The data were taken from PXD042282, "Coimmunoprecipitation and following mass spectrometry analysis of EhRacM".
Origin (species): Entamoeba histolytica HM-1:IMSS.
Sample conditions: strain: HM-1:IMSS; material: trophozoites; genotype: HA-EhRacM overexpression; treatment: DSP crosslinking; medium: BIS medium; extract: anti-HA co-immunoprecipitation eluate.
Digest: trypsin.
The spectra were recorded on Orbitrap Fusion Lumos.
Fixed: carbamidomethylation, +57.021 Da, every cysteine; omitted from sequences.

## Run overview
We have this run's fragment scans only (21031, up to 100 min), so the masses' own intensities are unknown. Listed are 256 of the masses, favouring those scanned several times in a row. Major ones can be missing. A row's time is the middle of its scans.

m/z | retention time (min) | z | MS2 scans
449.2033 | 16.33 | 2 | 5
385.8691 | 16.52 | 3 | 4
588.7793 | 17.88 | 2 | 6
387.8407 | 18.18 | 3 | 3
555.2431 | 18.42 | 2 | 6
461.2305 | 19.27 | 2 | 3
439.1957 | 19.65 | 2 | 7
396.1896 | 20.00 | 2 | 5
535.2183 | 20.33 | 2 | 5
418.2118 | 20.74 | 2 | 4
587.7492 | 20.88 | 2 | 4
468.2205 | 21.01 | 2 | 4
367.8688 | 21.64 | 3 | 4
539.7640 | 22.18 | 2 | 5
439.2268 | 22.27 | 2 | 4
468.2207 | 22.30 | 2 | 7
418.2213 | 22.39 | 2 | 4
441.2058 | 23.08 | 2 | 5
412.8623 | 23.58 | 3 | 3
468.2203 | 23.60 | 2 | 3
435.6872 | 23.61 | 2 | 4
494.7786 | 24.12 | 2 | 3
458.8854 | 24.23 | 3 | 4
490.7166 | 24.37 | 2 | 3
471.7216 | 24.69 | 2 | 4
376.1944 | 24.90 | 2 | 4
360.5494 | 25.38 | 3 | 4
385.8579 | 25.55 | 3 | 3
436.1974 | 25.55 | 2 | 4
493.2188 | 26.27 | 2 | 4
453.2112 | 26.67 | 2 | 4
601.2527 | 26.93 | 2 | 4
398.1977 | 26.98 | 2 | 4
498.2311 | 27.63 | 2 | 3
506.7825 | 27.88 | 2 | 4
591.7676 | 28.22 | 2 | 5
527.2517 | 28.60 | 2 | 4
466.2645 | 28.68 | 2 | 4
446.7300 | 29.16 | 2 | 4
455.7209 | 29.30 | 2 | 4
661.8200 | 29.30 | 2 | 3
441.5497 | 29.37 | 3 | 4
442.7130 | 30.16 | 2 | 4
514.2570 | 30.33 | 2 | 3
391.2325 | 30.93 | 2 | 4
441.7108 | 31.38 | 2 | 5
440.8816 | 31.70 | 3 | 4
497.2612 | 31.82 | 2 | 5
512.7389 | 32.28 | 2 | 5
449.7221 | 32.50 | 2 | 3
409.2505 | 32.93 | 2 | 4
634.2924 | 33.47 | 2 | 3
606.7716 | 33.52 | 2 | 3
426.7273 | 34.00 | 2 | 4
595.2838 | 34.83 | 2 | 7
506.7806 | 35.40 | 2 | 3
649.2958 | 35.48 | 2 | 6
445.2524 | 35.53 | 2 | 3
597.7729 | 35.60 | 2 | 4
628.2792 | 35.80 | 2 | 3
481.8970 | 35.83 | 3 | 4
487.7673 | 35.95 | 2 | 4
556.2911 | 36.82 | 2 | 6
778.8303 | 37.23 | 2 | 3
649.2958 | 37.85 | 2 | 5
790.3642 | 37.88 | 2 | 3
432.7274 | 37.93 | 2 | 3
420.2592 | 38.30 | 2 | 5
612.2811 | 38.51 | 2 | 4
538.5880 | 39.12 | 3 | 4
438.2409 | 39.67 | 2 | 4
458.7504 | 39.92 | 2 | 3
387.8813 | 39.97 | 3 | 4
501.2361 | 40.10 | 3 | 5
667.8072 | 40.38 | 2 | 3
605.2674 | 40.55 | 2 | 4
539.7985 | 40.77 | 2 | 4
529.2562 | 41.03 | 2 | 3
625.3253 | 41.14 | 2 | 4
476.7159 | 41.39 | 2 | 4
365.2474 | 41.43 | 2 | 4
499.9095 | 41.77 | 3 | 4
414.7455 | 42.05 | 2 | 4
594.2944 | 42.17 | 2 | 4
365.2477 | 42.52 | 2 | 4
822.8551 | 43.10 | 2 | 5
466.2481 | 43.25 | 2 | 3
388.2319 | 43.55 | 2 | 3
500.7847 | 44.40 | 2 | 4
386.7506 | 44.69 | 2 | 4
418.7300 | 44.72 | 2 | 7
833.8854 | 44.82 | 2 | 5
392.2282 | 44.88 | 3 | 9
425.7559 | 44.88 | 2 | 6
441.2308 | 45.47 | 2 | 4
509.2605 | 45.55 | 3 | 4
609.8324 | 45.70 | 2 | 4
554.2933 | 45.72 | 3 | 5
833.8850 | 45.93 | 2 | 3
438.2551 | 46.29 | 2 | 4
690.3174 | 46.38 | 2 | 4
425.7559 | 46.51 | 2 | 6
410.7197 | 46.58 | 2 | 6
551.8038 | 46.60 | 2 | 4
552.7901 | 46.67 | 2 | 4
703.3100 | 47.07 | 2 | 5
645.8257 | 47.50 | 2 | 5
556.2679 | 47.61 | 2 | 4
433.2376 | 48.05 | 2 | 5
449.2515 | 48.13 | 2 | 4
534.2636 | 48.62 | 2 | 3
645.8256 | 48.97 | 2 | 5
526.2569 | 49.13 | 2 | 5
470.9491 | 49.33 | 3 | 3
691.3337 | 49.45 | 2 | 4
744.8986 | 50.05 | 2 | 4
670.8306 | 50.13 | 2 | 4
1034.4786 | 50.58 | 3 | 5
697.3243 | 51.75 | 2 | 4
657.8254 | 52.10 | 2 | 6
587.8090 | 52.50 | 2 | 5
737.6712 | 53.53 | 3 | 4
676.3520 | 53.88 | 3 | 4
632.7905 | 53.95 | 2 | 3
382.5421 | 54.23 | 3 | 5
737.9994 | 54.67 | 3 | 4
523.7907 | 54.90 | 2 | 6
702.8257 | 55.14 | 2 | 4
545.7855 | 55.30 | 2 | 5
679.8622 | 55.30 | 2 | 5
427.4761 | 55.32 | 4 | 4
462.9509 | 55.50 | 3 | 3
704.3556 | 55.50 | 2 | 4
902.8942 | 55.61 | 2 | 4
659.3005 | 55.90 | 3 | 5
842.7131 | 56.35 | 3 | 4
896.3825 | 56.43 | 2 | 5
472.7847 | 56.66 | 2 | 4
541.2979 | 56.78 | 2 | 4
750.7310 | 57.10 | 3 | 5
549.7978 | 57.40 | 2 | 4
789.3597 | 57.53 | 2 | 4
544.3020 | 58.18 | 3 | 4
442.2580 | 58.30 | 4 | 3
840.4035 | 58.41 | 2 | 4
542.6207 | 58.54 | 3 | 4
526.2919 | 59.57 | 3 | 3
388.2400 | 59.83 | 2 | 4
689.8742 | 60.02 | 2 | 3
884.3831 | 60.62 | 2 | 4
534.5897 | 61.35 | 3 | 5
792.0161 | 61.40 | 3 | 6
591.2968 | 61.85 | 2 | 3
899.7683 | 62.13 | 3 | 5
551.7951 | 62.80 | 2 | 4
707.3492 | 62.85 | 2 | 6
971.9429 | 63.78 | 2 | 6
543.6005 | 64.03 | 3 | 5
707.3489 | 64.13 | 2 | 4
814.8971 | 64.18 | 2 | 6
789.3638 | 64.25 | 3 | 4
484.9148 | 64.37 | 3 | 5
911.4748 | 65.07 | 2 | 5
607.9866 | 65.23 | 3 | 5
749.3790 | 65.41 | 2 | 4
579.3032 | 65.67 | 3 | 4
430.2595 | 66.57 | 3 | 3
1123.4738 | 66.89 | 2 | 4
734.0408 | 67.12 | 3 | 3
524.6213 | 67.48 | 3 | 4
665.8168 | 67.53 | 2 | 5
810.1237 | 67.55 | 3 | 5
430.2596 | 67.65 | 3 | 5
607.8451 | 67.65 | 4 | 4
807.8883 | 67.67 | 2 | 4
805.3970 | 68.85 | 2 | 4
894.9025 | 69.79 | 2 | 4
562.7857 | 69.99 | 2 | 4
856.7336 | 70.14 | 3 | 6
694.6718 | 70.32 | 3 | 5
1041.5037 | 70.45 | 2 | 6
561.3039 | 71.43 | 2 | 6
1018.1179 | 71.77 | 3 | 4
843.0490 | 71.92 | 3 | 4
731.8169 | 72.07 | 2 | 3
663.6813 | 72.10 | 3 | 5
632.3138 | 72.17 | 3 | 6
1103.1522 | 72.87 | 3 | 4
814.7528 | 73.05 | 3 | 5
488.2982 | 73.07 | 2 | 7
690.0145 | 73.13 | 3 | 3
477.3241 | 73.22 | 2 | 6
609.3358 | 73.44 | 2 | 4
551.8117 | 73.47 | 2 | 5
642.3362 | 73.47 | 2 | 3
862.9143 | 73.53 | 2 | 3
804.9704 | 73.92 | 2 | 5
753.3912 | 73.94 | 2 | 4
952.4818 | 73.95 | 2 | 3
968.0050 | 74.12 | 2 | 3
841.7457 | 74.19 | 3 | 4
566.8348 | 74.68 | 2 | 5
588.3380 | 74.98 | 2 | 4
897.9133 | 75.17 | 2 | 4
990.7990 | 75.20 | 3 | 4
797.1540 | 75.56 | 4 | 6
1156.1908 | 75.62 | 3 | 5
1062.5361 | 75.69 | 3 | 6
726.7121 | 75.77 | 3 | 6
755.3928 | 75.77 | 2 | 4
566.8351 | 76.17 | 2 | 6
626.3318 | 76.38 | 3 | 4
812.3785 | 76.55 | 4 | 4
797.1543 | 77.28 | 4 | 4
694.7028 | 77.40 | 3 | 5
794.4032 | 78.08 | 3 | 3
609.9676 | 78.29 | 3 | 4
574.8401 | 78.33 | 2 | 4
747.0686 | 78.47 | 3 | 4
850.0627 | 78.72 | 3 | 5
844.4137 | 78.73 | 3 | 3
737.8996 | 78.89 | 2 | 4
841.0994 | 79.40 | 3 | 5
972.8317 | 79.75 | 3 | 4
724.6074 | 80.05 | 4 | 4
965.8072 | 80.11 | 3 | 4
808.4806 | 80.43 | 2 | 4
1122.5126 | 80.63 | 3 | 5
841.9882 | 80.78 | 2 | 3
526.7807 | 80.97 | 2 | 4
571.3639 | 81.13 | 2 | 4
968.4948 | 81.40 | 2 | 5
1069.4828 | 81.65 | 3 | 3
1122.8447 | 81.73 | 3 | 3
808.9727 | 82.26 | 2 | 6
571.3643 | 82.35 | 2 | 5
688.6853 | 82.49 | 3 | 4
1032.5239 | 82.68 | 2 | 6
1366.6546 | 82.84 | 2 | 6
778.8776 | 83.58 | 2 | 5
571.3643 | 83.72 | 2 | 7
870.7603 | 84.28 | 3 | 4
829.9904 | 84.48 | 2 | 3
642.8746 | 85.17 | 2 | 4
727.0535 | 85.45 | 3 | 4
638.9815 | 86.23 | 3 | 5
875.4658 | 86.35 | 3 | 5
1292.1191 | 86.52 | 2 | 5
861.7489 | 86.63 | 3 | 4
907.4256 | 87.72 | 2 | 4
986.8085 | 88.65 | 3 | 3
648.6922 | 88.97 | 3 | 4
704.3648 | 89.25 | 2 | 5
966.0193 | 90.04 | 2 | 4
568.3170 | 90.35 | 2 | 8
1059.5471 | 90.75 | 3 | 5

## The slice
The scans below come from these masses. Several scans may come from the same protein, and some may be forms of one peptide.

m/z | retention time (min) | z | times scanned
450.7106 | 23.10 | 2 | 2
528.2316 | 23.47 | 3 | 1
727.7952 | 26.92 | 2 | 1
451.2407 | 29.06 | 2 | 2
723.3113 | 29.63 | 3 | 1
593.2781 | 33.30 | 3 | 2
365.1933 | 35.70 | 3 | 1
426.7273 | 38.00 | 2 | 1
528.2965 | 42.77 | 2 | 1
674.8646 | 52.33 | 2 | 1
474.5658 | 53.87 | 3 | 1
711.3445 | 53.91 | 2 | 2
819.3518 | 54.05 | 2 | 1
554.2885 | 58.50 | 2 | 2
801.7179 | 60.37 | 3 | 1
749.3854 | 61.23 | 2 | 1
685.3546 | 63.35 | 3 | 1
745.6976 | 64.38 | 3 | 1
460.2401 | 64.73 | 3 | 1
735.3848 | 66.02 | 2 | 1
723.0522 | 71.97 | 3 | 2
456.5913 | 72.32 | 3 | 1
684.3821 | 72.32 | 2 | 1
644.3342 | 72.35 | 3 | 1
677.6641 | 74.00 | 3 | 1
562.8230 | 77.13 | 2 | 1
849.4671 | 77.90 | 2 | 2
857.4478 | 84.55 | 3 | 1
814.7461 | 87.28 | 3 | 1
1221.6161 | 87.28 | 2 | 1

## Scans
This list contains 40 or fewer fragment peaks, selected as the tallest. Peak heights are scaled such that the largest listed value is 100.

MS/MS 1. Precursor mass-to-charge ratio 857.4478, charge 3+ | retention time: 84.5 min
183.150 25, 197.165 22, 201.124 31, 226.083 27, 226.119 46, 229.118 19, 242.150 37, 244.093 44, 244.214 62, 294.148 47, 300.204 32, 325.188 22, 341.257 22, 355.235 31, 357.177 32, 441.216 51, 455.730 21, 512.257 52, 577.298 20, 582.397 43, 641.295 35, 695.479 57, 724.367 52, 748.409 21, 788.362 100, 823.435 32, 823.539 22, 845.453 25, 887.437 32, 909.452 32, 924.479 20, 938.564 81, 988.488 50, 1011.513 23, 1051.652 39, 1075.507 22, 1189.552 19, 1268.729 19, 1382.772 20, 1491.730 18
Fragment assignments: 294.148: y2+ +M[Oxidation]K; 441.216: y3+ +F; 512.257: y4+ +A; 641.295: y5+ +E; 788.362: y6+ +F; 887.437: y7+ +V; 988.488: y8+ +T; 1075.507: y9+ +S; 1189.552: y10+ +N; 341.257: b3+ +KVL; 582.397: b5+ +QL; 695.479: b6+ +I; 823.539: b7+ +Q; 938.564: b8+ +D; 1051.652: b9+ +L; 748.409: b13++; 577.298: y5-CH4SO+; 724.367: y6-CH4SO+; 823.435: y7-CH4SO+; 924.479: y8-CH4SO+; 1011.513: y9-CH4SO+; 201.124: int(LS); 229.118: int(DL); 242.150: int(LQ); 244.093: int(QD); 355.235: int(LQL); 357.177: int(IQD)
Candidate sequences:
  KVLQLIQDLSENNSTVFEAFM[Oxidation]K (prob. 99%)
From: 90 kDa heat shock protein, putative (EHI_163480, C4M3S9)

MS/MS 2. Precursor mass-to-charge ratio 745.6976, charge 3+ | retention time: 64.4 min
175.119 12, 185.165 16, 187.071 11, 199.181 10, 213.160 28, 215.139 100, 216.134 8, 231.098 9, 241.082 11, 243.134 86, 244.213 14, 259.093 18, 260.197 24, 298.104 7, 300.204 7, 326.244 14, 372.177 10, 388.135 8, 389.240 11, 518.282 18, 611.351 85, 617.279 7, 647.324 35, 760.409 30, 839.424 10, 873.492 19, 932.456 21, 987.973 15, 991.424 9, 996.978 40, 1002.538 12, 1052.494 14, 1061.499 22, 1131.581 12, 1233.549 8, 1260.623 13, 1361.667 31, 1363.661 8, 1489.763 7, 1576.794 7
Fragment assignments: 260.197: y2+ +LK; 389.240: y3+ +E; 518.282: y4+ +E; 647.324: y5+ +E; 760.409: y6+ +I; 873.492: y7+ +L; 1002.538: y8+ +E; 1131.581: y9+ +E; 1260.623: y10+ +E; 1361.667: y11+ +T; 1489.763: y12+ +K; 1576.794: y13+ +S; 839.424: y14++ +T; 932.456: y16++ +GE; 996.978: y17++ +E; 1061.499: y18++ +E; 243.134: b2+ +IE; 372.177: b3+ +E; 1233.549: b11+; 617.279: b11++; 987.973: y17-H2O++; 1052.494: y18-H2O++; 215.139: a2+; 187.071: int(EG); 216.134: int(SK); 231.098: int(ET); 241.082: int(EE-H2O); 259.093: int(EE); 388.135: int(EEE)
Candidate sequences:
  IEEGETSKTEEELIEEELK (prob. 99%)
From: 90 kDa heat shock protein, putative (EHI_163480, C4M3S9)

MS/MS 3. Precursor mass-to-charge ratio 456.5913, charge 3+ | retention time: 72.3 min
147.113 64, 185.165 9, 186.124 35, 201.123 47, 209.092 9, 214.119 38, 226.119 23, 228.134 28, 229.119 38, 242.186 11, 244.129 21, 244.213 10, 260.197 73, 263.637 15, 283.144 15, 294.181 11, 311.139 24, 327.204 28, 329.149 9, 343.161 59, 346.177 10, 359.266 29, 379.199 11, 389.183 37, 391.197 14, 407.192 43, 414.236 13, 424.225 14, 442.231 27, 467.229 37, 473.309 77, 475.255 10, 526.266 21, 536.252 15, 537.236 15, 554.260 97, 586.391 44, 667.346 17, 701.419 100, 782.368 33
Fragment assignments: 147.113: y1+ +K; 260.197: y2+ +L; 359.266: y3+ +V; 473.309: y4+ +N; 586.391: y5+ +I; 701.419: y6+ +D; 244.129: b2+ +DK; 407.192: b3+ +Y; 554.260: b4+ +F; 667.346: b5+ +L; 782.368: b6+ +D; 242.186: y2-H2O+; 226.119: b2-H2O+; 389.183: b3-H2O+; 536.252: b4-H2O+; 537.236: b4-NH3+; 379.199: a3+; 526.266: a4+; 186.124: int(NV-CO); 201.123: int(LD-CO); 214.119: int(NV); 228.134: int(IN); 229.119: int(LD); 283.144: int(YF-CO); 311.139: int(YF); 327.204: int(INV); 343.161: int(DIN); 424.225: int(YFL); 442.231: int(DINV)
Candidate sequences:
  DKYFLDINVLK (prob. 99%)
From: 90 kDa heat shock protein, putative (EHI_163480, C4M3S9)

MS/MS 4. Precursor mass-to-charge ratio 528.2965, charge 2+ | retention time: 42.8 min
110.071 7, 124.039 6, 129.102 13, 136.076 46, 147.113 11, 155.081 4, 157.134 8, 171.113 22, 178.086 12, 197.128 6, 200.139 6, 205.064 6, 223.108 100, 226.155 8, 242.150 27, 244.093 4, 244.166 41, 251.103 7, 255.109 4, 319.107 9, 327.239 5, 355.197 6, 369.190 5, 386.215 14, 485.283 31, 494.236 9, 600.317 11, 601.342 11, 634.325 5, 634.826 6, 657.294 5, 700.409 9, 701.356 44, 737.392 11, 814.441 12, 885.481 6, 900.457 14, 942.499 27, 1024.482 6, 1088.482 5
Fragment assignments: 386.215: y3+ +PNR; 485.283: y4+ +V; 701.356: y6+ +TD; 814.441: y7+ +I; 885.481: y8+ +A; 942.499: y9+ +G; 171.113: b2+ +IG; 242.150: b3+ +A; 369.190: y3-NH3+
Candidate sequences:
  IGAITDVPNR (prob. 99%)
From: 90 kDa heat shock protein, putative (EHI_163480, C4M3S9)

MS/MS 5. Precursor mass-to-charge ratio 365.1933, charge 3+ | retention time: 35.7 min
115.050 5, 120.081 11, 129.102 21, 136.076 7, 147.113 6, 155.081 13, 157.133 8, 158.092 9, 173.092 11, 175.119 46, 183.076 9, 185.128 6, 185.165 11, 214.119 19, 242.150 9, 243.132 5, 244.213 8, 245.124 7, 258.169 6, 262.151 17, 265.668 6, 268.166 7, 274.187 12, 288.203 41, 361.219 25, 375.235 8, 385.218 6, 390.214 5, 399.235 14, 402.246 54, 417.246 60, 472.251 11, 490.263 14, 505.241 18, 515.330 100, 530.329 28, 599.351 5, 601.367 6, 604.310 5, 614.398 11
Fragment assignments: 175.119: y1+ +R; 262.151: y2+ +S; 361.219: y3+ +V; 490.263: y4+ +E; 390.214: b3+ +KNF; 505.241: b4+ +D; 604.310: b5+ +V; 158.092: y1-NH3+; 245.124: y2-NH3+; 472.251: y4-H2O+; 120.081: imm(F)
Candidate sequences:
  KNFDVEVSR (prob. 99%)
From: 90 kDa heat shock protein, putative (EHI_163480, C4M3S9)

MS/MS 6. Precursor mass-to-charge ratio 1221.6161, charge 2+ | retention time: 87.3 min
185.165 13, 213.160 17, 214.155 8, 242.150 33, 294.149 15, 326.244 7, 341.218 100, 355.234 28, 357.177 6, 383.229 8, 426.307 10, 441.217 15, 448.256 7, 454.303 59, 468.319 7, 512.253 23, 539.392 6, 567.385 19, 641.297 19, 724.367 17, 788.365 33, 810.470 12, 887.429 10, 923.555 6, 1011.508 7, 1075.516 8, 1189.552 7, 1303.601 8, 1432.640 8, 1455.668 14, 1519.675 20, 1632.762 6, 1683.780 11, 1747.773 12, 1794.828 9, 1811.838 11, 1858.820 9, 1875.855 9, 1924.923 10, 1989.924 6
Relative to scan 1, the neutral mass is about 128.10 Da lighter. Recurring here: scan 1's y2+, y3+, y4+, y5+, y6+, y7+, y9+ and y10+. Shifted by that mass: scan 1's b3+ to 213.160 (b2+ here), b5+ to 454.303 (b4+ here), b6+ to 567.385 (b5+ here), b8+ to 810.470 (b7+ here), b9+ to 923.555 (b8+ here).
Fragment assignments: 294.149: y2+ +M[Oxidation]K; 441.217: y3+ +F; 512.253: y4+ +A; 641.297: y5+ +E; 788.365: y6+ +F; 887.429: y7+ +V; 1075.516: y9+ +ST; 1189.552: y10+ +N; 1303.601: y11+ +N; 1432.640: y12+ +E; 1519.675: y13+ +S; 1632.762: y14+ +L; 1747.773: y15+ +D; 1875.855: y16+ +Q; 213.160: b2+ +VL; 341.218: b3+ +Q; 454.303: b4+ +L; 567.385: b5+ +I; 810.470: b7+ +QD; 923.555: b8+ +L; 448.256: y4-CH4SO+; 724.367: y6-CH4SO+; 1011.508: y9-CH4SO+; 1455.668: y13-CH4SO+; 1683.780: y15-CH4SO+; 1811.838: y16-CH4SO+; 1858.820: y16-NH3+; 1924.923: y17-CH4SO+; 185.165: a2+; 426.307: a4+; 539.392: a5+; 214.155: int(LQ-CO); 242.150: int(LQ); 355.234: int(LQL); 357.177: int(IQD); 468.319: int(LQLI)
Candidate sequences:
  VLQLIQDLSENNSTVFEAFM[Oxidation]K (prob. 99%)
From: 90 kDa heat shock protein, putative (EHI_163480, C4M3S9)

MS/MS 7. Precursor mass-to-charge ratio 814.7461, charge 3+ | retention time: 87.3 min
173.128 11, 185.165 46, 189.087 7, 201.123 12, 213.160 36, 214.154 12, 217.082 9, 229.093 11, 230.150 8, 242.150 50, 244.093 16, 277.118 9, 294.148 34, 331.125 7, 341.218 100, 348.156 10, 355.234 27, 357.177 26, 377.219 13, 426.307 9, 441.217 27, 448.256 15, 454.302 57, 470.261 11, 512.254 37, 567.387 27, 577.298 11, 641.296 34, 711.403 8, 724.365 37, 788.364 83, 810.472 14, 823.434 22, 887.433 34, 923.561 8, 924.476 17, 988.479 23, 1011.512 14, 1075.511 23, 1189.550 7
The same neutral mass as scan 6, in a different charge state and at about the same time. The peaks in common include scan 6's y2+, y3+, y4+, y5+, y6+, y7+, y9+ and y10+.
Fragment assignments: 294.148: y2+ +M[Oxidation]K; 441.217: y3+ +F; 512.254: y4+ +A; 641.296: y5+ +E; 788.364: y6+ +F; 887.433: y7+ +V; 988.479: y8+ +T; 1075.511: y9+ +S; 1189.550: y10+ +N; 213.160: b2+ +VL; 341.218: b3+ +Q; 454.302: b4+ +L; 567.387: b5+ +I; 810.472: b7+ +QD; 923.561: b8+ +L; 230.150: y2-CH4SO+; 277.118: y2-NH3+; 377.219: y3-CH4SO+; 448.256: y4-CH4SO+; 577.298: y5-CH4SO+; 724.365: y6-CH4SO+; 823.434: y7-CH4SO+; 1011.512: y9-CH4SO+; 185.165: a2+; 426.307: a4+; 173.128: int(LS-CO); 189.087: int(ST); 201.123: int(LS); 214.154: int(LQ-CO); 217.082: int(SE); 229.093: int(NN); 242.150: int(LQ); 244.093: int(QD); 331.125: int(SEN); 348.156: int(FEA); 355.234: int(LQL); 357.177: int(IQD); 470.261: int(LIQD)
Candidate sequences:
  VLQLIQDLSENNSTVFEAFM[Oxidation]K (prob. 99%)
From: 90 kDa heat shock protein, putative (EHI_163480, C4M3S9)

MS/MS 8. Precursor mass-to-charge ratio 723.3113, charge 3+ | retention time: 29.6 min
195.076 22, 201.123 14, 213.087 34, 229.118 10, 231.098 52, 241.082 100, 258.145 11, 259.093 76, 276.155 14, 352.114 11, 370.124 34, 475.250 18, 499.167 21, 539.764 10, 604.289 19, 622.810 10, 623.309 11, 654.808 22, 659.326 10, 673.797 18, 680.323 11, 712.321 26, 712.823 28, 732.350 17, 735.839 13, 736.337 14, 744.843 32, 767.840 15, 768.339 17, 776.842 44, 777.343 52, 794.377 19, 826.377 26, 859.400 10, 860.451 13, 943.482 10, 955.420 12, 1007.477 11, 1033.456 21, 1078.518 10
Fragment assignments: 276.155: y2+ +EK; 475.250: y4+ +AQ; 604.289: y5+ +E; 732.350: y6+ +Q; 860.451: y7+ +K; 1007.477: y8+ +M[Oxidation]; 1078.518: y9+ +A; 539.764: y9++; 654.808: y11++ +TE; 712.321: y12++ +D; 776.842: y13++ +E; 826.377: y14++ +V; 955.420: y16++ +EE; 259.093: b2+ +EE; 258.145: y2-H2O+; 943.482: y8-CH4SO+; 622.810: y11-CH4SO++; 680.323: y12-CH4SO++; 744.843: y13-CH4SO++; 767.840: y13-H2O++; 794.377: y14-CH4SO++; 241.082: b2-H2O+; 370.124: b3-H2O+; 499.167: b4-H2O+; 231.098: a2+; 201.123: int(EV-CO); 229.118: int(EV); 623.309: y11-CH4SO++ isotope; 712.823: y12++ isotope; 768.339: y13-H2O++ isotope; 777.343: y13++ isotope
Candidate sequences:
  EEEEVEDTEAM[Oxidation]KQEAQEK (prob. 99%)
From: 90 kDa heat shock protein, putative (EHI_163480, C4M3S9)

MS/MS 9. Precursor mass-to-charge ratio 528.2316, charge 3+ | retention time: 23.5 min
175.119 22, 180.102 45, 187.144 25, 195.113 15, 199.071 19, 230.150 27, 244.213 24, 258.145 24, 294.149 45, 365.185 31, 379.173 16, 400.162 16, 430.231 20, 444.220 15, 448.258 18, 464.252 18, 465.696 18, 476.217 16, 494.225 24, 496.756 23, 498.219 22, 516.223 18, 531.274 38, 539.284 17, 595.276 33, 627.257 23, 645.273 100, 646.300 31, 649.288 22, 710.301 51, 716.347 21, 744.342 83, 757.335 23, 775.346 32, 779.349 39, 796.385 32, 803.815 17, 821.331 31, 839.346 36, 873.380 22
Fragment assignments: 294.149: y2+ +M[Oxidation]K; 365.185: y3+ +A; 494.225: y4+ +E; 595.276: y5+ +T; 710.301: y6+ +D; 839.346: y7+ +E; 258.145: b2+ +KE; 645.273: b5+ +EEE; 744.342: b6+ +V; 873.380: b7+ +E; 430.231: y4-CH4SO+; 476.217: y4-H2O+; 531.274: y5-CH4SO+; 646.300: y6-CH4SO+; 775.346: y7-CH4SO+; 821.331: y7-H2O+; 498.219: b4-H2O+; 627.257: b5-H2O+; 230.150: a2+; 716.347: a6+
Candidate sequences:
  KEEEEVEDTEAM[Oxidation]K (prob. 99%)
From: 90 kDa heat shock protein, putative (EHI_163480, C4M3S9)

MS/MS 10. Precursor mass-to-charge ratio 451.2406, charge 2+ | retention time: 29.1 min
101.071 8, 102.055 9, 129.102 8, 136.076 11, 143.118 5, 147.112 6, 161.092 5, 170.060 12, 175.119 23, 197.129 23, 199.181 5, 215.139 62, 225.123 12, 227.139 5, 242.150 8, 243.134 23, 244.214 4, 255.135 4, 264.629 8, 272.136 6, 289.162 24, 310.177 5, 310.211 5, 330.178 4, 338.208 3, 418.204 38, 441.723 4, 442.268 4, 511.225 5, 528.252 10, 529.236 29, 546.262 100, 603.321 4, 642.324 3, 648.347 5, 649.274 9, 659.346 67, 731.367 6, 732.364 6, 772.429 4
Fragment assignments: 175.119: y1+ +R; 289.162: y2+ +N; 418.204: y3+ +E; 546.262: y4+ +Q; 659.346: y5+ +I; 330.178: y5++; 772.429: y6+ +L; 243.134: b2+ +EL; 272.136: y2-NH3+; 528.252: y4-H2O+; 529.236: y4-NH3+; 264.629: y4-H2O++; 642.324: y5-NH3+; 225.123: b2-H2O+; 338.208: b3-H2O+; 102.055: a1+; 215.139: a2+; 242.150: int(IQ); 101.071: imm(Q)
Candidate sequences:
  ELIQENR (prob. 98%)
From: 90 kDa heat shock protein, putative (EHI_163480, C4M3S9)

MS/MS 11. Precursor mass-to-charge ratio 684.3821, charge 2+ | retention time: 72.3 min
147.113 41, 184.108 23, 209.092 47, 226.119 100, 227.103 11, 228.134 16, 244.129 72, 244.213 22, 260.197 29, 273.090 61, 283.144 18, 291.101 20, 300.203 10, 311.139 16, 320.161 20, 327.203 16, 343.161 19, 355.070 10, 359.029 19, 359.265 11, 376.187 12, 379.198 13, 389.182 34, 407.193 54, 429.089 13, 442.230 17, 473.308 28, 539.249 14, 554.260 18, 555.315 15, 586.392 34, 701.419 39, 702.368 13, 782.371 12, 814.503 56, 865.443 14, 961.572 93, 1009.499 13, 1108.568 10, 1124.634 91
Same neutral mass as scan 3, at another charge and at about the same time. Shared peaks include that scan's b4+, b6+, y1+, y2+, y3+, y4+, y5+ and y6+.
Fragment assignments: 147.113: y1+ +K; 260.197: y2+ +L; 359.265: y3+ +V; 473.308: y4+ +N; 586.392: y5+ +I; 701.419: y6+ +D; 814.503: y7+ +L; 961.572: y8+ +F; 1124.634: y9+ +Y; 244.129: b2+ +DK; 407.193: b3+ +Y; 554.260: b4+ +F; 782.371: b6+ +LD; 1009.499: b8+ +IN; 1108.568: b9+ +V; 226.119: b2-H2O+; 227.103: b2-NH3+; 389.182: b3-H2O+; 379.198: a3+; 228.134: int(IN); 283.144: int(YF-CO); 311.139: int(YF); 327.203: int(INV); 343.161: int(DIN); 376.187: int(FLD); 442.230: int(DINV); 539.249: int(YFLD)
Candidate sequences:
  DKYFLDINVLK (prob. 99%)
From: 90 kDa heat shock protein, putative (EHI_163480, C4M3S9)

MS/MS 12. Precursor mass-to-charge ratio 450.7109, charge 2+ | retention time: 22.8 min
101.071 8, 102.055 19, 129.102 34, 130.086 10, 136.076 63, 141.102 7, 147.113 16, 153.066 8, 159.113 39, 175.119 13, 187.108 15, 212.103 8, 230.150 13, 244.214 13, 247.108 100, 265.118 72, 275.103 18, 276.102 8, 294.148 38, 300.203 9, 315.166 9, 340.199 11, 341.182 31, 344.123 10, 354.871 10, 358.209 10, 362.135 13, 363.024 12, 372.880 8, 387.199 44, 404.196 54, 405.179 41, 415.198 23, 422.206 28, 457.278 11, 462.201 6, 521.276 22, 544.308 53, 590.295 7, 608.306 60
Fragment assignments: 147.113: y1+ +K; 294.148: y2+ +M[Oxidation]; 422.206: y3+ +Q; 521.276: y4+ +V; 608.306: y5+ +S; 129.102: y1-H2O+; 130.086: y1-NH3+; 230.150: y2-CH4SO+; 358.209: y3-CH4SO+; 404.196: y3-H2O+; 405.179: y3-NH3+; 457.278: y4-CH4SO+; 544.308: y5-CH4SO+; 590.295: y5-H2O+; 275.103: b2-H2O+; 362.135: b3-H2O+; 102.055: a1+; 265.118: a2+; 159.113: int(SV-CO); 187.108: int(SV); 276.102: int(QM[Oxidation]); 315.166: int(SVQ); 462.201: int(SVQM[Oxidation]); 101.071: imm(Q); 136.076: imm(Y)
Candidate sequences:
  EYSVQM[Oxidation]K (prob. 99%)
From: 90 kDa heat shock protein, putative (EHI_163480, C4M3S9)

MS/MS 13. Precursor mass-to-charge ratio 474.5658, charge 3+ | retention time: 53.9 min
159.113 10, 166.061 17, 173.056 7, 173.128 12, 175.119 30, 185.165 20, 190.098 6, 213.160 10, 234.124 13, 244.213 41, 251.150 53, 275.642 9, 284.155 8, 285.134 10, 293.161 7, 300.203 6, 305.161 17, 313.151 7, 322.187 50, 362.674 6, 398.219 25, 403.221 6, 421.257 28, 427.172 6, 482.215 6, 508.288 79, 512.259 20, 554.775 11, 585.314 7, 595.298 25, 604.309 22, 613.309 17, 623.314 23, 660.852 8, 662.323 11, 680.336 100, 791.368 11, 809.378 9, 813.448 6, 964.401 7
Fragment assignments: 175.119: y1+ +R; 322.187: y2+ +F; 421.257: y3+ +V; 508.288: y4+ +S; 623.314: y5+ +D; 680.336: y6+ +G; 809.378: y7+ +E; 251.150: b2+ +IH; 398.219: b3+ +F; 512.259: b4+ +N; 613.309: b5+ +T; 305.161: y2-NH3+; 662.323: y6-H2O+; 791.368: y7-H2O+; 595.298: b5-H2O+; 362.674: b6-H2O++; 585.314: a5+; 173.056: int(GD); 285.134: int(HF)
Candidate sequences:
  IHFNTEGDSVFR (prob. 99%)
From: 90 kDa heat shock protein, putative (EHI_163480, C4M3S9)

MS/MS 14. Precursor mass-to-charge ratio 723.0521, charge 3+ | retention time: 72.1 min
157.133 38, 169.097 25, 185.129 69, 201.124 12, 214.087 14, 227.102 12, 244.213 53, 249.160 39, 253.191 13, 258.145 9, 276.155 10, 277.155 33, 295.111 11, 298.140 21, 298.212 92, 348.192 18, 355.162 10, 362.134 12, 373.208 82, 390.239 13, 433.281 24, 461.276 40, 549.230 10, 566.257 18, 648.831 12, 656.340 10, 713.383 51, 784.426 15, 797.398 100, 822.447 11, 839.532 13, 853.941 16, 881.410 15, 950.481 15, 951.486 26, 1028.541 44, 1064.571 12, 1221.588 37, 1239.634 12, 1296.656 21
Fragment assignments: 276.155: y2+ +EK; 373.208: y3+ +P; 713.383: y6+ +PKD; 784.426: y7+ +A; 1028.541: y9+ +PF; 1239.634: y11+ +PN; 1296.656: y12+ +G; 648.831: y12++; 797.398: y15++ +PAE; 853.941: y16++ +I; 185.129: b2+ +AL; 298.212: b3+ +L; 461.276: b4+ +Y; 258.145: y2-H2O+; 348.192: y6-H2O++; 157.133: a2+; 433.281: a4+; 169.097: int(PA); 227.102: int(PE); 249.160: int(LY-CO); 277.155: int(LY); 298.140: int(PAE); 355.162: int(PAEG); 390.239: int(LLY); 566.257: int(PAEGPN); 656.340: int(PFAPKD)
Candidate sequences:
  ALLYIPAEGPNPFAPKDPEK (prob. 99%)
From: 90 kDa heat shock protein, putative (EHI_163480, C4M3S9)

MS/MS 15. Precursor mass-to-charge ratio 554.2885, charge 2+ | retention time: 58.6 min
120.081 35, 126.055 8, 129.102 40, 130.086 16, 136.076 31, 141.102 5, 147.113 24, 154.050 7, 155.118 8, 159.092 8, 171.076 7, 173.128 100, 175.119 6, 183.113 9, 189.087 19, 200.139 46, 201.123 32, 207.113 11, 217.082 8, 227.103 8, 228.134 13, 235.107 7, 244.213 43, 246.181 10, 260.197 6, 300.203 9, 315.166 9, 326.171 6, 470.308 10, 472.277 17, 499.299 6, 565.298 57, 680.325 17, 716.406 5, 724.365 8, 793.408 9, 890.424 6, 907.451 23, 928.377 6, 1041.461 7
Fragment assignments: 147.113: y1+ +K; 565.298: y5+; 680.325: y6+ +D; 793.408: y7+ +I; 907.451: y8+ +N; 201.123: b2+ +SL; 315.166: b3+ +N; 129.102: y1-H2O+; 130.086: y1-NH3+; 890.424: y8-NH3+; 183.113: b2-H2O+; 173.128: a2+; 200.139: int(LN-CO); 207.113: int(SF-CO); 228.134: int(LN); 235.107: int(SF); 326.171: int(IDP); 120.081: imm(F)
Candidate sequences:
  SLNIDPSSFK (prob. 99%)
From: 90 kDa heat shock protein, putative (EHI_163480, C4M3S9)

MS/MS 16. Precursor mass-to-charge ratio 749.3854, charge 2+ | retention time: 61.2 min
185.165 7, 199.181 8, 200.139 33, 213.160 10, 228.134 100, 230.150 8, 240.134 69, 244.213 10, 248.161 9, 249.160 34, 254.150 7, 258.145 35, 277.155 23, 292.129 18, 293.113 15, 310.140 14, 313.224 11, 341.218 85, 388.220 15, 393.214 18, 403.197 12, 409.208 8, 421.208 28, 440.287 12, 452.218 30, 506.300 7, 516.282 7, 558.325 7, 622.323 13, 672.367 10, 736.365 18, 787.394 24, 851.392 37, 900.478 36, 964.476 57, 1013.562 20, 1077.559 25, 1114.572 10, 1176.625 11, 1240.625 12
Fragment assignments: 248.161: y2+ +TK; 452.218: y4+ +GM[Oxidation]; 622.323: y6+ +GI; 736.365: y7+ +N; 851.392: y8+ +D; 964.476: y9+ +I; 1077.559: y10+ +I; 1240.625: y11+ +Y; 258.145: b3+ +GSI; 421.208: b4+ +Y; 388.220: y4-CH4SO+; 558.325: y6-CH4SO+; 672.367: y7-CH4SO+; 787.394: y8-CH4SO+; 900.478: y9-CH4SO+; 1013.562: y10-CH4SO+; 1176.625: y11-CH4SO+; 240.134: b3-H2O+; 403.197: b4-H2O+; 516.282: b5-H2O+; 230.150: a3+; 393.214: a4+; 228.134: int(GIG)
Candidate sequences:
  GSIYIIDNGIGM[Oxidation]TK (prob. 99%)
From: 90 kDa heat shock protein, putative (EHI_163480, C4M3S9)

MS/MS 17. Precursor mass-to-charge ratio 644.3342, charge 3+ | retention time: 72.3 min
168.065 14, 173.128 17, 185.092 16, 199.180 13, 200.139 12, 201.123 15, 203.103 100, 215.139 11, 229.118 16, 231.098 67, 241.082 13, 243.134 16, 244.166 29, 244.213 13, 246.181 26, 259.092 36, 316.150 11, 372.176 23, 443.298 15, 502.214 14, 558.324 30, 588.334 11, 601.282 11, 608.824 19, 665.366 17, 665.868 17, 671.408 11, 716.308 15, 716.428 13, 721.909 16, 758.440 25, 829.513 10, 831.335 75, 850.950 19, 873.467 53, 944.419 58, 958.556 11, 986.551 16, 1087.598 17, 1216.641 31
Fragment assignments: 246.181: y2+ +VK; 588.334: y5+ +NVE; 716.428: y6+ +K; 829.513: y7+ +L; 958.556: y8+ +E; 1087.598: y9+ +E; 1216.641: y10+ +E; 608.824: y10++; 665.366: y11++ +I; 721.909: y12++ +L; 850.950: y14++ +EE; 231.098: b2+ +TE; 203.103: a2+; 372.176: int(EEL); 665.868: y11++ isotope
Candidate sequences:
  TEEELIEEELKNVEVK (prob. 99%)
From: 90 kDa heat shock protein, putative (EHI_163480, C4M3S9)

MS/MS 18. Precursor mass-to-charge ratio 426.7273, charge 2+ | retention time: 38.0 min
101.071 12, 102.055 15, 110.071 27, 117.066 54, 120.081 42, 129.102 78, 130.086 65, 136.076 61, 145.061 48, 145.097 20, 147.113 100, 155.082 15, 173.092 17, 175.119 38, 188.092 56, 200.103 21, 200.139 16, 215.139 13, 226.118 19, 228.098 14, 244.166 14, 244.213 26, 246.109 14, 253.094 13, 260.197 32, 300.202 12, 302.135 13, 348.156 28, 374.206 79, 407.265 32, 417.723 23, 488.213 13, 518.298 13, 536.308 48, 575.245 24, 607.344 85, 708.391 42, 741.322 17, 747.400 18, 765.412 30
Fragment assignments: 147.113: y1+ +K; 260.197: y2+ +I; 407.265: y3+ +F; 536.308: y4+ +E; 607.344: y5+ +A; 708.391: y6+ +T; 765.412: y7+ +G; 145.061: b2+ +SG; 246.109: b3+ +T; 129.102: y1-H2O+; 130.086: y1-NH3+; 518.298: y4-H2O+; 747.400: y7-H2O+; 374.206: y7-H2O++; 228.098: b3-H2O+; 575.245: b6-H2O+; 117.066: a2+; 417.723: precursor-H2O++; 145.097: int(TA-CO); 155.082: int(TA-H2O); 173.092: int(TA); 302.135: int(TAE); 348.156: int(AEF); 102.055: imm(E); 120.081: imm(F)
Candidate sequences:
  SGTAEFIK (prob. 99%)
From: 90 kDa heat shock protein, putative (EHI_163480, C4M3S9)

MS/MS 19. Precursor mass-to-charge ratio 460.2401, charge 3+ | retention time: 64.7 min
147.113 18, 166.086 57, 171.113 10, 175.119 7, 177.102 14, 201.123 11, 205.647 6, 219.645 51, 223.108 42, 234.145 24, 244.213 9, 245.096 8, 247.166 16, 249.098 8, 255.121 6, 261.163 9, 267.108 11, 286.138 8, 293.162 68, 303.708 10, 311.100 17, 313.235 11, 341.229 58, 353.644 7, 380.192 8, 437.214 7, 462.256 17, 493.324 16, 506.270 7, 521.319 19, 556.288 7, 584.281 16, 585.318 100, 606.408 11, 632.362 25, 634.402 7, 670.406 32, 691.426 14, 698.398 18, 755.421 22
Fragment assignments: 147.113: y1+ +K; 234.145: y2+ +S; 462.256: y4+ +DI; 632.362: y6+ +GI; 267.108: b2+ +EH; 380.192: b3+ +L; 437.214: b4+ +G; 584.281: b5+ +F; 249.098: b2-H2O+; 556.288: a5+
Candidate sequences:
  EHLGFYGIDISK (prob. 99%)
From: Ubiquitin carboxyl-terminal hydrolase (EHI_049940, C4LUJ2)

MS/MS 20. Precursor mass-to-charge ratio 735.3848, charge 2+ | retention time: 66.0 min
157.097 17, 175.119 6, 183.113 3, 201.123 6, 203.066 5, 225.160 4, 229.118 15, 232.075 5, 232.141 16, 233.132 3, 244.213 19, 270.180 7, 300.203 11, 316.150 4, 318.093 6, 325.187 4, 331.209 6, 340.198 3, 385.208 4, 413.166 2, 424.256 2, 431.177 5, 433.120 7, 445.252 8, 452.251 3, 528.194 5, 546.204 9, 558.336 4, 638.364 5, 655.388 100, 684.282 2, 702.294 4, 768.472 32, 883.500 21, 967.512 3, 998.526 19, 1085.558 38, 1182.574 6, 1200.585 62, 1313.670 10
Fragment assignments: 175.119: y1+ +R; 232.141: y2+ +G; 331.209: y3+ +V; 445.252: y4+ +N; 558.336: y5+ +L; 655.388: y6+ +P; 768.472: y7+ +L; 883.500: y8+ +D; 998.526: y9+ +D; 1085.558: y10+ +S; 1200.585: y11+ +D; 1313.670: y12+ +I; 157.097: b2+ +GV; 270.180: b3+ +I; 385.208: b4+ +D; 702.294: b7+ +SDD; 638.364: y6-NH3+; 1182.574: y11-H2O+; 684.282: b7-H2O+; 201.123: int(ID-CO); 203.066: int(DS); 229.118: int(ID); 316.150: int(IDS); 318.093: int(DSD); 325.187: int(PLN); 424.256: int(PLNV); 431.177: int(IDSD); 433.120: int(DSDD)
Candidate sequences:
  GVIDSDDLPLNVGR (prob. 99%)
From: 90 kDa heat shock protein, putative (EHI_163480, C4M3S9)

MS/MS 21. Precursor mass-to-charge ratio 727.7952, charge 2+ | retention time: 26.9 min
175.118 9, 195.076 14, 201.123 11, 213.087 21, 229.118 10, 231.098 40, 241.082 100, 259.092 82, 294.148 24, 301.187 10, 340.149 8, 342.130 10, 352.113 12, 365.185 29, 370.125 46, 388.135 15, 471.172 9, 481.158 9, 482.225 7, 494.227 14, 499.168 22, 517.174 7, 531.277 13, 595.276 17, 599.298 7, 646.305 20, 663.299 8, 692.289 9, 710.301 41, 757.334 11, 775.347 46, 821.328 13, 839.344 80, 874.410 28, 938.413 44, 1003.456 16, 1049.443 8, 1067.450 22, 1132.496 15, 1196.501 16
Relative to scan 9, this peptide measures about 128.10 Da lighter. Shared peaks include scan 9's y2+, y3+, y4+, y5+, y6+ and y7+. Shifted by that mass: that scan's b5+ to 517.174 (b4+ here).
Fragment assignments: 294.148: y2+ +M[Oxidation]K; 365.185: y3+ +A; 494.227: y4+ +E; 595.276: y5+ +T; 710.301: y6+ +D; 839.344: y7+ +E; 938.413: y8+ +V; 1067.450: y9+ +E; 1196.501: y10+ +E; 259.092: b2+ +EE; 388.135: b3+ +E; 517.174: b4+ +E; 301.187: y3-CH4SO+; 531.277: y5-CH4SO+; 646.305: y6-CH4SO+; 692.289: y6-H2O+; 775.347: y7-CH4SO+; 821.328: y7-H2O+; 874.410: y8-CH4SO+; 1003.456: y9-CH4SO+; 1049.443: y9-H2O+; 1132.496: y10-CH4SO+; 241.082: b2-H2O+; 370.125: b3-H2O+; 499.168: b4-H2O+; 231.098: a2+; 201.123: int(EV-CO); 229.118: int(EV)
Candidate sequences:
  EEEEVEDTEAM[Oxidation]K (prob. 99%)
From: 90 kDa heat shock protein, putative (EHI_163480, C4M3S9)

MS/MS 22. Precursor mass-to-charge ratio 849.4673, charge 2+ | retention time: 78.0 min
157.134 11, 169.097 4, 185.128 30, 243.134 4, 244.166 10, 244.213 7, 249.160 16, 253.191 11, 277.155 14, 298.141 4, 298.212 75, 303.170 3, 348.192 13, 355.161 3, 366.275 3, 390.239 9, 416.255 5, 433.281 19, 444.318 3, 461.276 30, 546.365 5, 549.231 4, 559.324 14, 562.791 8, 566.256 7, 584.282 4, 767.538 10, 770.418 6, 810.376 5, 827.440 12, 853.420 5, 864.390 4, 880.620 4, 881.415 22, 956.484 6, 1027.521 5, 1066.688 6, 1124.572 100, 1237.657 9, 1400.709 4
Compared with scan 14, this peptide measures about 469.21 Da lighter. Shared peaks include that scan's b2+, b3+ and b4+. Moved by the same mass, divided by the ion's charge: scan 14's y6+ to 244.166 (y2+ here), y9+ to 559.324 (y5+ here), y11+ to 770.418 (y7+ here), y12+ to 827.440 (y8+ here), y15++ to 562.791 (y11++ here).
Fragment assignments: 244.166: y2+ +PK; 559.324: y5+ +PFA; 770.418: y7+ +PN; 827.440: y8+ +G; 956.484: y9+ +E; 1027.521: y10+ +A; 1124.572: y11+ +P; 562.791: y11++; 1237.657: y12+ +I; 1400.709: y13+ +Y; 185.128: b2+ +AL; 298.212: b3+ +L; 461.276: b4+ +Y; 157.134: a2+; 433.281: a4+; 169.097: int(PA); 249.160: int(LY-CO); 277.155: int(LY); 298.141: int(PAE); 355.161: int(PAEG); 390.239: int(LLY); 566.256: int(PAEGPN)
Candidate sequences:
  ALLYIPAEGPNPFAPK (prob. 99%)
From: 90 kDa heat shock protein, putative (EHI_163480, C4M3S9)

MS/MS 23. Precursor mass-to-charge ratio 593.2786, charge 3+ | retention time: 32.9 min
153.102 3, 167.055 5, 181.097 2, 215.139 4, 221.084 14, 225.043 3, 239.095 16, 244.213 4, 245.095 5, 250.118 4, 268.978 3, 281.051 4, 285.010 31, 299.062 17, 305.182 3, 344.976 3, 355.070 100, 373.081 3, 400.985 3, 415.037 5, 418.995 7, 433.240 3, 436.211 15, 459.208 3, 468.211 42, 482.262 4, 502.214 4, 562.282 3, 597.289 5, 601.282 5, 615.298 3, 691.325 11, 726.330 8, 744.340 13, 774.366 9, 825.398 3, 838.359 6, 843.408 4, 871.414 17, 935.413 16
Fragment assignments: 305.182: y3+ +GTK; 433.240: y4+ +Q; 562.282: y5+ +E; 691.325: y6+ +E; 838.359: y7+ +M[Oxidation]; 935.413: y8+ +P; 468.211: y8++; 615.298: b5+; 744.340: b6+ +E; 843.408: b7+ +V; 774.366: y7-CH4SO+; 871.414: y8-CH4SO+; 436.211: y8-CH4SO++; 459.208: y8-H2O++; 482.262: b4-H2O+; 597.289: b5-H2O+; 726.330: b6-H2O+; 825.398: b7-H2O+; 215.139: a2+; 502.214: int(KEDE)
Candidate sequences:
  ELKEDEVPM[Oxidation]EEQGTK (prob. 99%)
From: 90 kDa heat shock protein, putative (EHI_163480, C4M3S9)

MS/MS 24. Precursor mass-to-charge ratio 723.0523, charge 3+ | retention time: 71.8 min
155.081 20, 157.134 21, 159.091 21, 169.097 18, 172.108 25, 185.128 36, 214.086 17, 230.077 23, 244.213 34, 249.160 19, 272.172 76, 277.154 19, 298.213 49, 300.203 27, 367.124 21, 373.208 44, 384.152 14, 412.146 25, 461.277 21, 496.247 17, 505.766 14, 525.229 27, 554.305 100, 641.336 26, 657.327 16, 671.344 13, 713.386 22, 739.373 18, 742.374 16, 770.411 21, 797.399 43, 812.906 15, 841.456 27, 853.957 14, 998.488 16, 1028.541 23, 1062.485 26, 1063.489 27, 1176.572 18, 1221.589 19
The same precursor as scan 14 and at about the same time. Recurring here: scan 14's b2+, b3+, b4+, y3+, y6+, y9+ and y15++.
Fragment assignments: 373.208: y3+ +PEK; 713.386: y6+ +PKD; 1028.541: y9+ +PFA; 797.399: y15++; 185.128: b2+ +AL; 298.213: b3+ +L; 461.277: b4+ +Y; 505.766: y9-H2O++; 157.134: a2+
Candidate sequences:
  ALLYIPAEGPNPFAPKDPEK (prob. 90%)
From: 90 kDa heat shock protein, putative (EHI_163480, C4M3S9)

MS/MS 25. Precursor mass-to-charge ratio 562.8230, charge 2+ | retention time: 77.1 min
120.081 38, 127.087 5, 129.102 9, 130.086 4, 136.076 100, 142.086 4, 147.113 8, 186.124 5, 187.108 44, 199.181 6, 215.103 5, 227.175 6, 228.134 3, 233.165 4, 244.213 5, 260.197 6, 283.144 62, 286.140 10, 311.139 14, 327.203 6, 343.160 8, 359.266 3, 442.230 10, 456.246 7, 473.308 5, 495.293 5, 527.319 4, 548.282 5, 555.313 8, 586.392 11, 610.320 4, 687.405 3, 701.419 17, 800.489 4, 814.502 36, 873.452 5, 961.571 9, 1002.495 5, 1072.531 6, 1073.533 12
Relative to scan 11, this peptide measures about 243.12 Da lighter. Shared peaks include that scan's y1+, y2+, y3+, y4+, y5+, y6+, y7+ and y8+. Moved by the same mass: that scan's b4+ to 311.139 (b2+ here).
Fragment assignments: 147.113: y1+ +K; 260.197: y2+ +L; 359.266: y3+ +V; 473.308: y4+ +N; 586.392: y5+ +I; 701.419: y6+ +D; 814.502: y7+ +L; 961.571: y8+ +F; 311.139: b2+ +YF; 129.102: y1-H2O+; 130.086: y1-NH3+; 283.144: a2+; 228.134: int(IN); 327.203: int(INV); 343.160: int(DIN); 442.230: int(DINV); 456.246: int(LDIN); 120.081: imm(F); 136.076: imm(Y)
Candidate sequences:
  YFLDINVLK (prob. 99%)
From: 90 kDa heat shock protein, putative (EHI_163480, C4M3S9)

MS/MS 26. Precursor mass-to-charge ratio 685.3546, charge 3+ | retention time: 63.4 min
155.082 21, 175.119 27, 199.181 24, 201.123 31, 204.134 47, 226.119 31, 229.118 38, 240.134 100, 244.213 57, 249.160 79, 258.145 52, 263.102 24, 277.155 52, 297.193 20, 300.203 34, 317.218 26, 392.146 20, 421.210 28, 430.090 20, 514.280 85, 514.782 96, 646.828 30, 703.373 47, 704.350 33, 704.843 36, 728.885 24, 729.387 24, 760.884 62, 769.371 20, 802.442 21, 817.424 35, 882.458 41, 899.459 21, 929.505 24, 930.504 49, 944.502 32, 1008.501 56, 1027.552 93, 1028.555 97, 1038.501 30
Relative to scan 16, this peptide measures about 556.29 Da heavier. The peaks in common include that scan's b3+ and b4+. Shifted by that mass: scan 16's y4+ to 1008.501 (y9+ here).
Fragment assignments: 204.134: y2+ +GK; 317.218: y3+ +L; 1008.501: y9+; 646.828: y12++ +NGI; 704.350: y13++ +D; 760.884: y14++ +I; 817.424: y15++ +I; 258.145: b3+ +GSI; 421.210: b4+ +Y; 944.502: y9-CH4SO+; 728.885: y14-CH4SO++; 240.134: b3-H2O+; 729.387: y14-CH4SO++ isotope
Candidate sequences:
  GSIYIIDNGIGM[Oxidation]TKEELGK (prob. 90%)
From: 90 kDa heat shock protein, putative (EHI_163480, C4M3S9)
Probable co-eluting peptide: IDIPGAVSEAQLR (2+, m/z 684.88): 175.119: y1+; 229.118: b2+; 703.373: y6+; 802.442: y7+; 882.458: b9+; 930.504: y9+; 1027.552: y10+

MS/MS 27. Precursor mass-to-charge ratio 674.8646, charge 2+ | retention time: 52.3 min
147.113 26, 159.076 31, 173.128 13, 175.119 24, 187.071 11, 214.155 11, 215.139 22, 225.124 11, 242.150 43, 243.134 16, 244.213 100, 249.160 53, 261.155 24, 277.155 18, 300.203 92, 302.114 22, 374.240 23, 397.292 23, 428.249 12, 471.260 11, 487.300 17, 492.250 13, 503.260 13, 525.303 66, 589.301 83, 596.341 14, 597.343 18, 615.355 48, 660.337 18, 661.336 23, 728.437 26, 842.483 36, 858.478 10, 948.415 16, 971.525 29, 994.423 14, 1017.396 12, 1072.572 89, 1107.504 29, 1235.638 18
Fragment assignments: 175.119: y1+ +R; 487.300: y4+ +QIA; 615.355: y5+ +Q; 728.437: y6+ +I; 842.483: y7+ +N; 971.525: y8+ +E; 1072.572: y9+ +T; 1235.638: y10+ +Y; 277.155: b2+ +IY; 249.160: a2+
Candidate sequences:
  IYTENIQQIAR (prob. 99%)
From: Ubiquitin carboxyl-terminal hydrolase (EHI_049940, C4LUJ2)

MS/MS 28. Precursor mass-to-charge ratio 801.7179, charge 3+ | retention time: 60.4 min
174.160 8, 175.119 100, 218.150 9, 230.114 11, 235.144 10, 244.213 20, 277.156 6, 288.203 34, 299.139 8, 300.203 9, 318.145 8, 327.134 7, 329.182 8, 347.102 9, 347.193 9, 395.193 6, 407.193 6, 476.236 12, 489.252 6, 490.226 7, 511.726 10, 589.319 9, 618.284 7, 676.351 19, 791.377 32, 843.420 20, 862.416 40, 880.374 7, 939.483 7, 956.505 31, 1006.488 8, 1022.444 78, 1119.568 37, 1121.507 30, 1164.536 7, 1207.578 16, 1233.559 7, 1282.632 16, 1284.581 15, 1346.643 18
Fragment assignments: 218.150: y2+ +AK; 347.193: y3+ +E; 476.236: y4+ +E; 589.319: y5+ +L; 676.351: y6+ +S; 791.377: y7+ +D; 862.416: y8+ +A; 1022.444: y9+ +C; 511.726: y9++; 1121.507: y10+ +V; 1284.581: y11+ +Y; 843.420: b7+; 956.505: b8+ +I; 1119.568: b9+ +Y; 1282.632: b10+ +Y; 329.182: y3-H2O+; 939.483: b8-NH3+; 230.114: int(QT); 277.156: int(IY); 299.139: int(YY-CO); 327.134: int(YY); 347.102: int(CAD)
Candidate sequences:
  LKENQTEIYYVCADSLEEAK (prob. 99%)
From: 90 kDa heat shock protein, putative (EHI_163480, C4M3S9)

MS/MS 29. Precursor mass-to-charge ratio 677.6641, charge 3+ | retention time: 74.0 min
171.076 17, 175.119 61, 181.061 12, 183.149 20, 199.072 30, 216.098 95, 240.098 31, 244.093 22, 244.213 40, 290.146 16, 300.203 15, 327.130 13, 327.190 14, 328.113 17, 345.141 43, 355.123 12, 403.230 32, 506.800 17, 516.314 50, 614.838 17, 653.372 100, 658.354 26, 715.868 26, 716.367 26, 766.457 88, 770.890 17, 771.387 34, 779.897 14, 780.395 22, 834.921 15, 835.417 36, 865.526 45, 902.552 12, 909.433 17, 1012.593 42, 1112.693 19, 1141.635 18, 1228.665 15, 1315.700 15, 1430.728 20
Fragment assignments: 175.119: y1+ +R; 290.146: y2+ +D; 403.230: y3+ +I; 516.314: y4+ +L; 653.372: y5+ +H; 327.190: y5++; 766.457: y6+ +L; 865.526: y7+ +V; 1012.593: y8+ +F; 506.800: y8++; 1141.635: y9+ +E; 1228.665: y10+ +S; 614.838: y10++; 1315.700: y11+ +S; 658.354: y11++; 1430.728: y12+ +D; 715.868: y12++; 779.897: y13++ +Q; 216.098: b2+ +TN; 345.141: b3+ +E; 770.890: y13-H2O++; 771.387: y13-NH3++; 834.921: y14-H2O++; 835.417: y14-NH3++; 199.072: b2-NH3+; 327.130: b3-H2O+; 328.113: b3-NH3+; 244.093: int(NE); 716.367: y12++ isotope; 780.395: y13++ isotope
Candidate sequences:
  TNEQQDSSEFVLHLIDR (prob. 99%)
From: Ubiquitin carboxyl-terminal hydrolase (EHI_049940, C4LUJ2)

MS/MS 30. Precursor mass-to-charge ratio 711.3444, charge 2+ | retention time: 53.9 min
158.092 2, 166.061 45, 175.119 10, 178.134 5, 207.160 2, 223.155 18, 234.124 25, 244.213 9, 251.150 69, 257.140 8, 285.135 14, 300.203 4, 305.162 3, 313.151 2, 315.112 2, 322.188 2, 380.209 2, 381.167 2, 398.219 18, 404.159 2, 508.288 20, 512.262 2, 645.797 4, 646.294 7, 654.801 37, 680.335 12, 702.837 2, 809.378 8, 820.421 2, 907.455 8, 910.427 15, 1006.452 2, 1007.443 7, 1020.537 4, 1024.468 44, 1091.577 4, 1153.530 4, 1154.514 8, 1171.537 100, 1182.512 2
Same neutral mass as scan 13, in a different charge state and at about the same time. Recurring here: that scan's b2+, b3+, b4+, y1+, y2+, y4+, y6+ and y7+.
Fragment assignments: 175.119: y1+ +R; 322.188: y2+ +F; 508.288: y4+ +SV; 680.335: y6+ +GD; 809.378: y7+ +E; 910.427: y8+ +T; 1024.468: y9+ +N; 1171.537: y10+ +F; 654.801: y11++ +H; 251.150: b2+ +IH; 398.219: b3+ +F; 512.262: b4+ +N; 158.092: y1-NH3+; 305.162: y2-NH3+; 1006.452: y9-H2O+; 1007.443: y9-NH3+; 1153.530: y10-H2O+; 1154.514: y10-NH3+; 645.797: y11-H2O++; 646.294: y11-NH3++; 380.209: b3-H2O+; 223.155: a2+; 702.837: precursor-NH3++; 257.140: int(HF-CO); 285.135: int(HF)
Candidate sequences:
  IHFNTEGDSVFR (prob. 99%)
From: 90 kDa heat shock protein, putative (EHI_163480, C4M3S9)

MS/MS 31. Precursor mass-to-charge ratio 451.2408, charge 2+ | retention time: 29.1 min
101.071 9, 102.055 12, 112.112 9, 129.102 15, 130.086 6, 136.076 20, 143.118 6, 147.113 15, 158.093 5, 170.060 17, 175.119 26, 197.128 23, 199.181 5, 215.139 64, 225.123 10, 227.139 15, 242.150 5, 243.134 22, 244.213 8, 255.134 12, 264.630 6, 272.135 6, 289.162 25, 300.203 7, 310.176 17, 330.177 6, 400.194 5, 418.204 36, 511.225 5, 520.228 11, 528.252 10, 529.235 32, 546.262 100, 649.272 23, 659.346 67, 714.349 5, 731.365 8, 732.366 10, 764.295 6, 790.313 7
Same precursor as scan 10 and at about the same time. Shared peaks include scan 10's b2+, y1+, y2+, y3+, y4+, y5+ and y5++.
Fragment assignments: 175.119: y1+ +R; 289.162: y2+ +N; 418.204: y3+ +E; 546.262: y4+ +Q; 659.346: y5+ +I; 330.177: y5++; 243.134: b2+ +EL; 158.093: y1-NH3+; 272.135: y2-NH3+; 400.194: y3-H2O+; 528.252: y4-H2O+; 529.235: y4-NH3+; 264.630: y4-H2O++; 225.123: b2-H2O+; 102.055: a1+; 215.139: a2+; 242.150: int(IQ); 101.071: imm(Q)
Candidate sequences:
  ELIQENR (prob. 95%)
From: 90 kDa heat shock protein, putative (EHI_163480, C4M3S9)

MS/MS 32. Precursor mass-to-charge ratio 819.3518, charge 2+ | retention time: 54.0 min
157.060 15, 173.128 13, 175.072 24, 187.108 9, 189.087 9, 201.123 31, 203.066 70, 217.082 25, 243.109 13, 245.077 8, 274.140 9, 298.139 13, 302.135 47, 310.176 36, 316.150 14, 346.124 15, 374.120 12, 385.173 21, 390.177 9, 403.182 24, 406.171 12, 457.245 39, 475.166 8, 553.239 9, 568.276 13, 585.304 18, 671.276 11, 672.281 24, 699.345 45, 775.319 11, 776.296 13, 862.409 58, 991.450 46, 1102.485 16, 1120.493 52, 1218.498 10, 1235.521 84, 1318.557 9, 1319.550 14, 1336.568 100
Fragment assignments: 310.176: y2+ +YK; 457.245: y3+ +F; 585.304: y4+ +Q; 699.345: y5+ +N; 862.409: y6+ +Y; 991.450: y7+ +E; 1120.493: y8+ +E; 1235.521: y9+ +D; 1336.568: y10+ +T; 203.066: b2+ +SD; 302.135: b3+ +V; 403.182: b4+ +T; 776.296: b7+ +DEE; 568.276: y4-NH3+; 1102.485: y8-H2O+; 1218.498: y9-NH3+; 1318.557: y10-H2O+; 1319.550: y10-NH3+; 385.173: b4-H2O+; 175.072: a2+; 274.140: a3+; 173.128: int(VT-CO); 189.087: int(TD-CO); 201.123: int(VT); 217.082: int(TD); 243.109: int(NQ); 245.077: int(DE); 298.139: int(DVT-H2O); 316.150: int(DVT); 346.124: int(TDE); 374.120: int(DEE); 390.177: int(NQF); 406.171: int(YNQ); 475.166: int(TDEE); 553.239: int(YNQF)
Candidate sequences:
  SDVTDEEYNQFYK (prob. 99%)
From: 90 kDa heat shock protein, putative (EHI_163480, C4M3S9)

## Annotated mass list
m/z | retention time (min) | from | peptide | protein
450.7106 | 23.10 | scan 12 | EYSVQM[Oxidation]K | 90 kDa heat shock protein, putative (C4M3S9)
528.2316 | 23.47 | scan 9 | KEEEEVEDTEAM[Oxidation]K | 90 kDa heat shock protein, putative (C4M3S9)
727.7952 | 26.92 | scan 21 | EEEEVEDTEAM[Oxidation]K | 90 kDa heat shock protein, putative (C4M3S9)
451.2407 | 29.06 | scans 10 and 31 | ELIQENR | 90 kDa heat shock protein, putative (C4M3S9)
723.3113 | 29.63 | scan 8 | EEEEVEDTEAM[Oxidation]KQEAQEK | 90 kDa heat shock protein, putative (C4M3S9)
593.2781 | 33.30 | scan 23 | ELKEDEVPM[Oxidation]EEQGTK | 90 kDa heat shock protein, putative (C4M3S9)
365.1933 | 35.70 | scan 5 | KNFDVEVSR | 90 kDa heat shock protein, putative (C4M3S9)
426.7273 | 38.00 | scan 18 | SGTAEFIK | 90 kDa heat shock protein, putative (C4M3S9)
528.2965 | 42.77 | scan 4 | IGAITDVPNR | 90 kDa heat shock protein, putative (C4M3S9)
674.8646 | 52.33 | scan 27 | IYTENIQQIAR | Ubiquitin carboxyl-terminal hydrolase (C4LUJ2)
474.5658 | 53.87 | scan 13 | IHFNTEGDSVFR | 90 kDa heat shock protein, putative (C4M3S9)
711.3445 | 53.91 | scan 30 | IHFNTEGDSVFR | 90 kDa heat shock protein, putative (C4M3S9)
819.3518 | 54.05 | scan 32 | SDVTDEEYNQFYK | 90 kDa heat shock protein, putative (C4M3S9)
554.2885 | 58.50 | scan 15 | SLNIDPSSFK | 90 kDa heat shock protein, putative (C4M3S9)
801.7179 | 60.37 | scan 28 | LKENQTEIYYVCADSLEEAK | 90 kDa heat shock protein, putative (C4M3S9)
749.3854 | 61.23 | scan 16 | GSIYIIDNGIGM[Oxidation]TK | 90 kDa heat shock protein, putative (C4M3S9)
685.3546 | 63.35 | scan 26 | GSIYIIDNGIGM[Oxidation]TKEELGK | 90 kDa heat shock protein, putative (C4M3S9)
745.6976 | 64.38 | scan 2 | IEEGETSKTEEELIEEELK | 90 kDa heat shock protein, putative (C4M3S9)
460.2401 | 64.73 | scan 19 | EHLGFYGIDISK | Ubiquitin carboxyl-terminal hydrolase (C4LUJ2)
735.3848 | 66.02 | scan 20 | GVIDSDDLPLNVGR | 90 kDa heat shock protein, putative (C4M3S9)
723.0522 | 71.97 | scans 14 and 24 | ALLYIPAEGPNPFAPKDPEK | 90 kDa heat shock protein, putative (C4M3S9)
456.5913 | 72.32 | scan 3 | DKYFLDINVLK | 90 kDa heat shock protein, putative (C4M3S9)
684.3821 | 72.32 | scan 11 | DKYFLDINVLK | 90 kDa heat shock protein, putative (C4M3S9)
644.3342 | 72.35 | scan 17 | TEEELIEEELKNVEVK | 90 kDa heat shock protein, putative (C4M3S9)
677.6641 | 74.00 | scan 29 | TNEQQDSSEFVLHLIDR | Ubiquitin carboxyl-terminal hydrolase (C4LUJ2)
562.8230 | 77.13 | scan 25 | YFLDINVLK | 90 kDa heat shock protein, putative (C4M3S9)
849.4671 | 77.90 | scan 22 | ALLYIPAEGPNPFAPK | 90 kDa heat shock protein, putative (C4M3S9)
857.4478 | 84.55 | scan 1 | KVLQLIQDLSENNSTVFEAFM[Oxidation]K | 90 kDa heat shock protein, putative (C4M3S9)
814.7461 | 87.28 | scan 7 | VLQLIQDLSENNSTVFEAFM[Oxidation]K | 90 kDa heat shock protein, putative (C4M3S9)
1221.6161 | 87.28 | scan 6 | VLQLIQDLSENNSTVFEAFM[Oxidation]K | 90 kDa heat shock protein, putative (C4M3S9)

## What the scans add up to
- Scans 1, 2, 3, 4, 5, 6, 7, 8, 9, 10, 11, 12, 13, 14, 15, 16, 17, 18, 20, 21, 22, 23, 24, 25, 26, 28, 30, 31 and 32: 24 peptides of 90 kDa heat shock protein, putative (EHI_163480, C4M3S9). These scans cover residues 20-28, 68-77, 87-105, 113-120, 175-189, 196-206, 227-245, 250-273, 297-309, 322-353, 384-404, 416-454 and 482-501 of its 711 residues.
- Scans 19, 27 and 29: 3 peptides of Ubiquitin carboxyl-terminal hydrolase (EHI_049940, C4LUJ2). These scans cover residues 131-141, 229-240 and 374-390 of its 708 residues.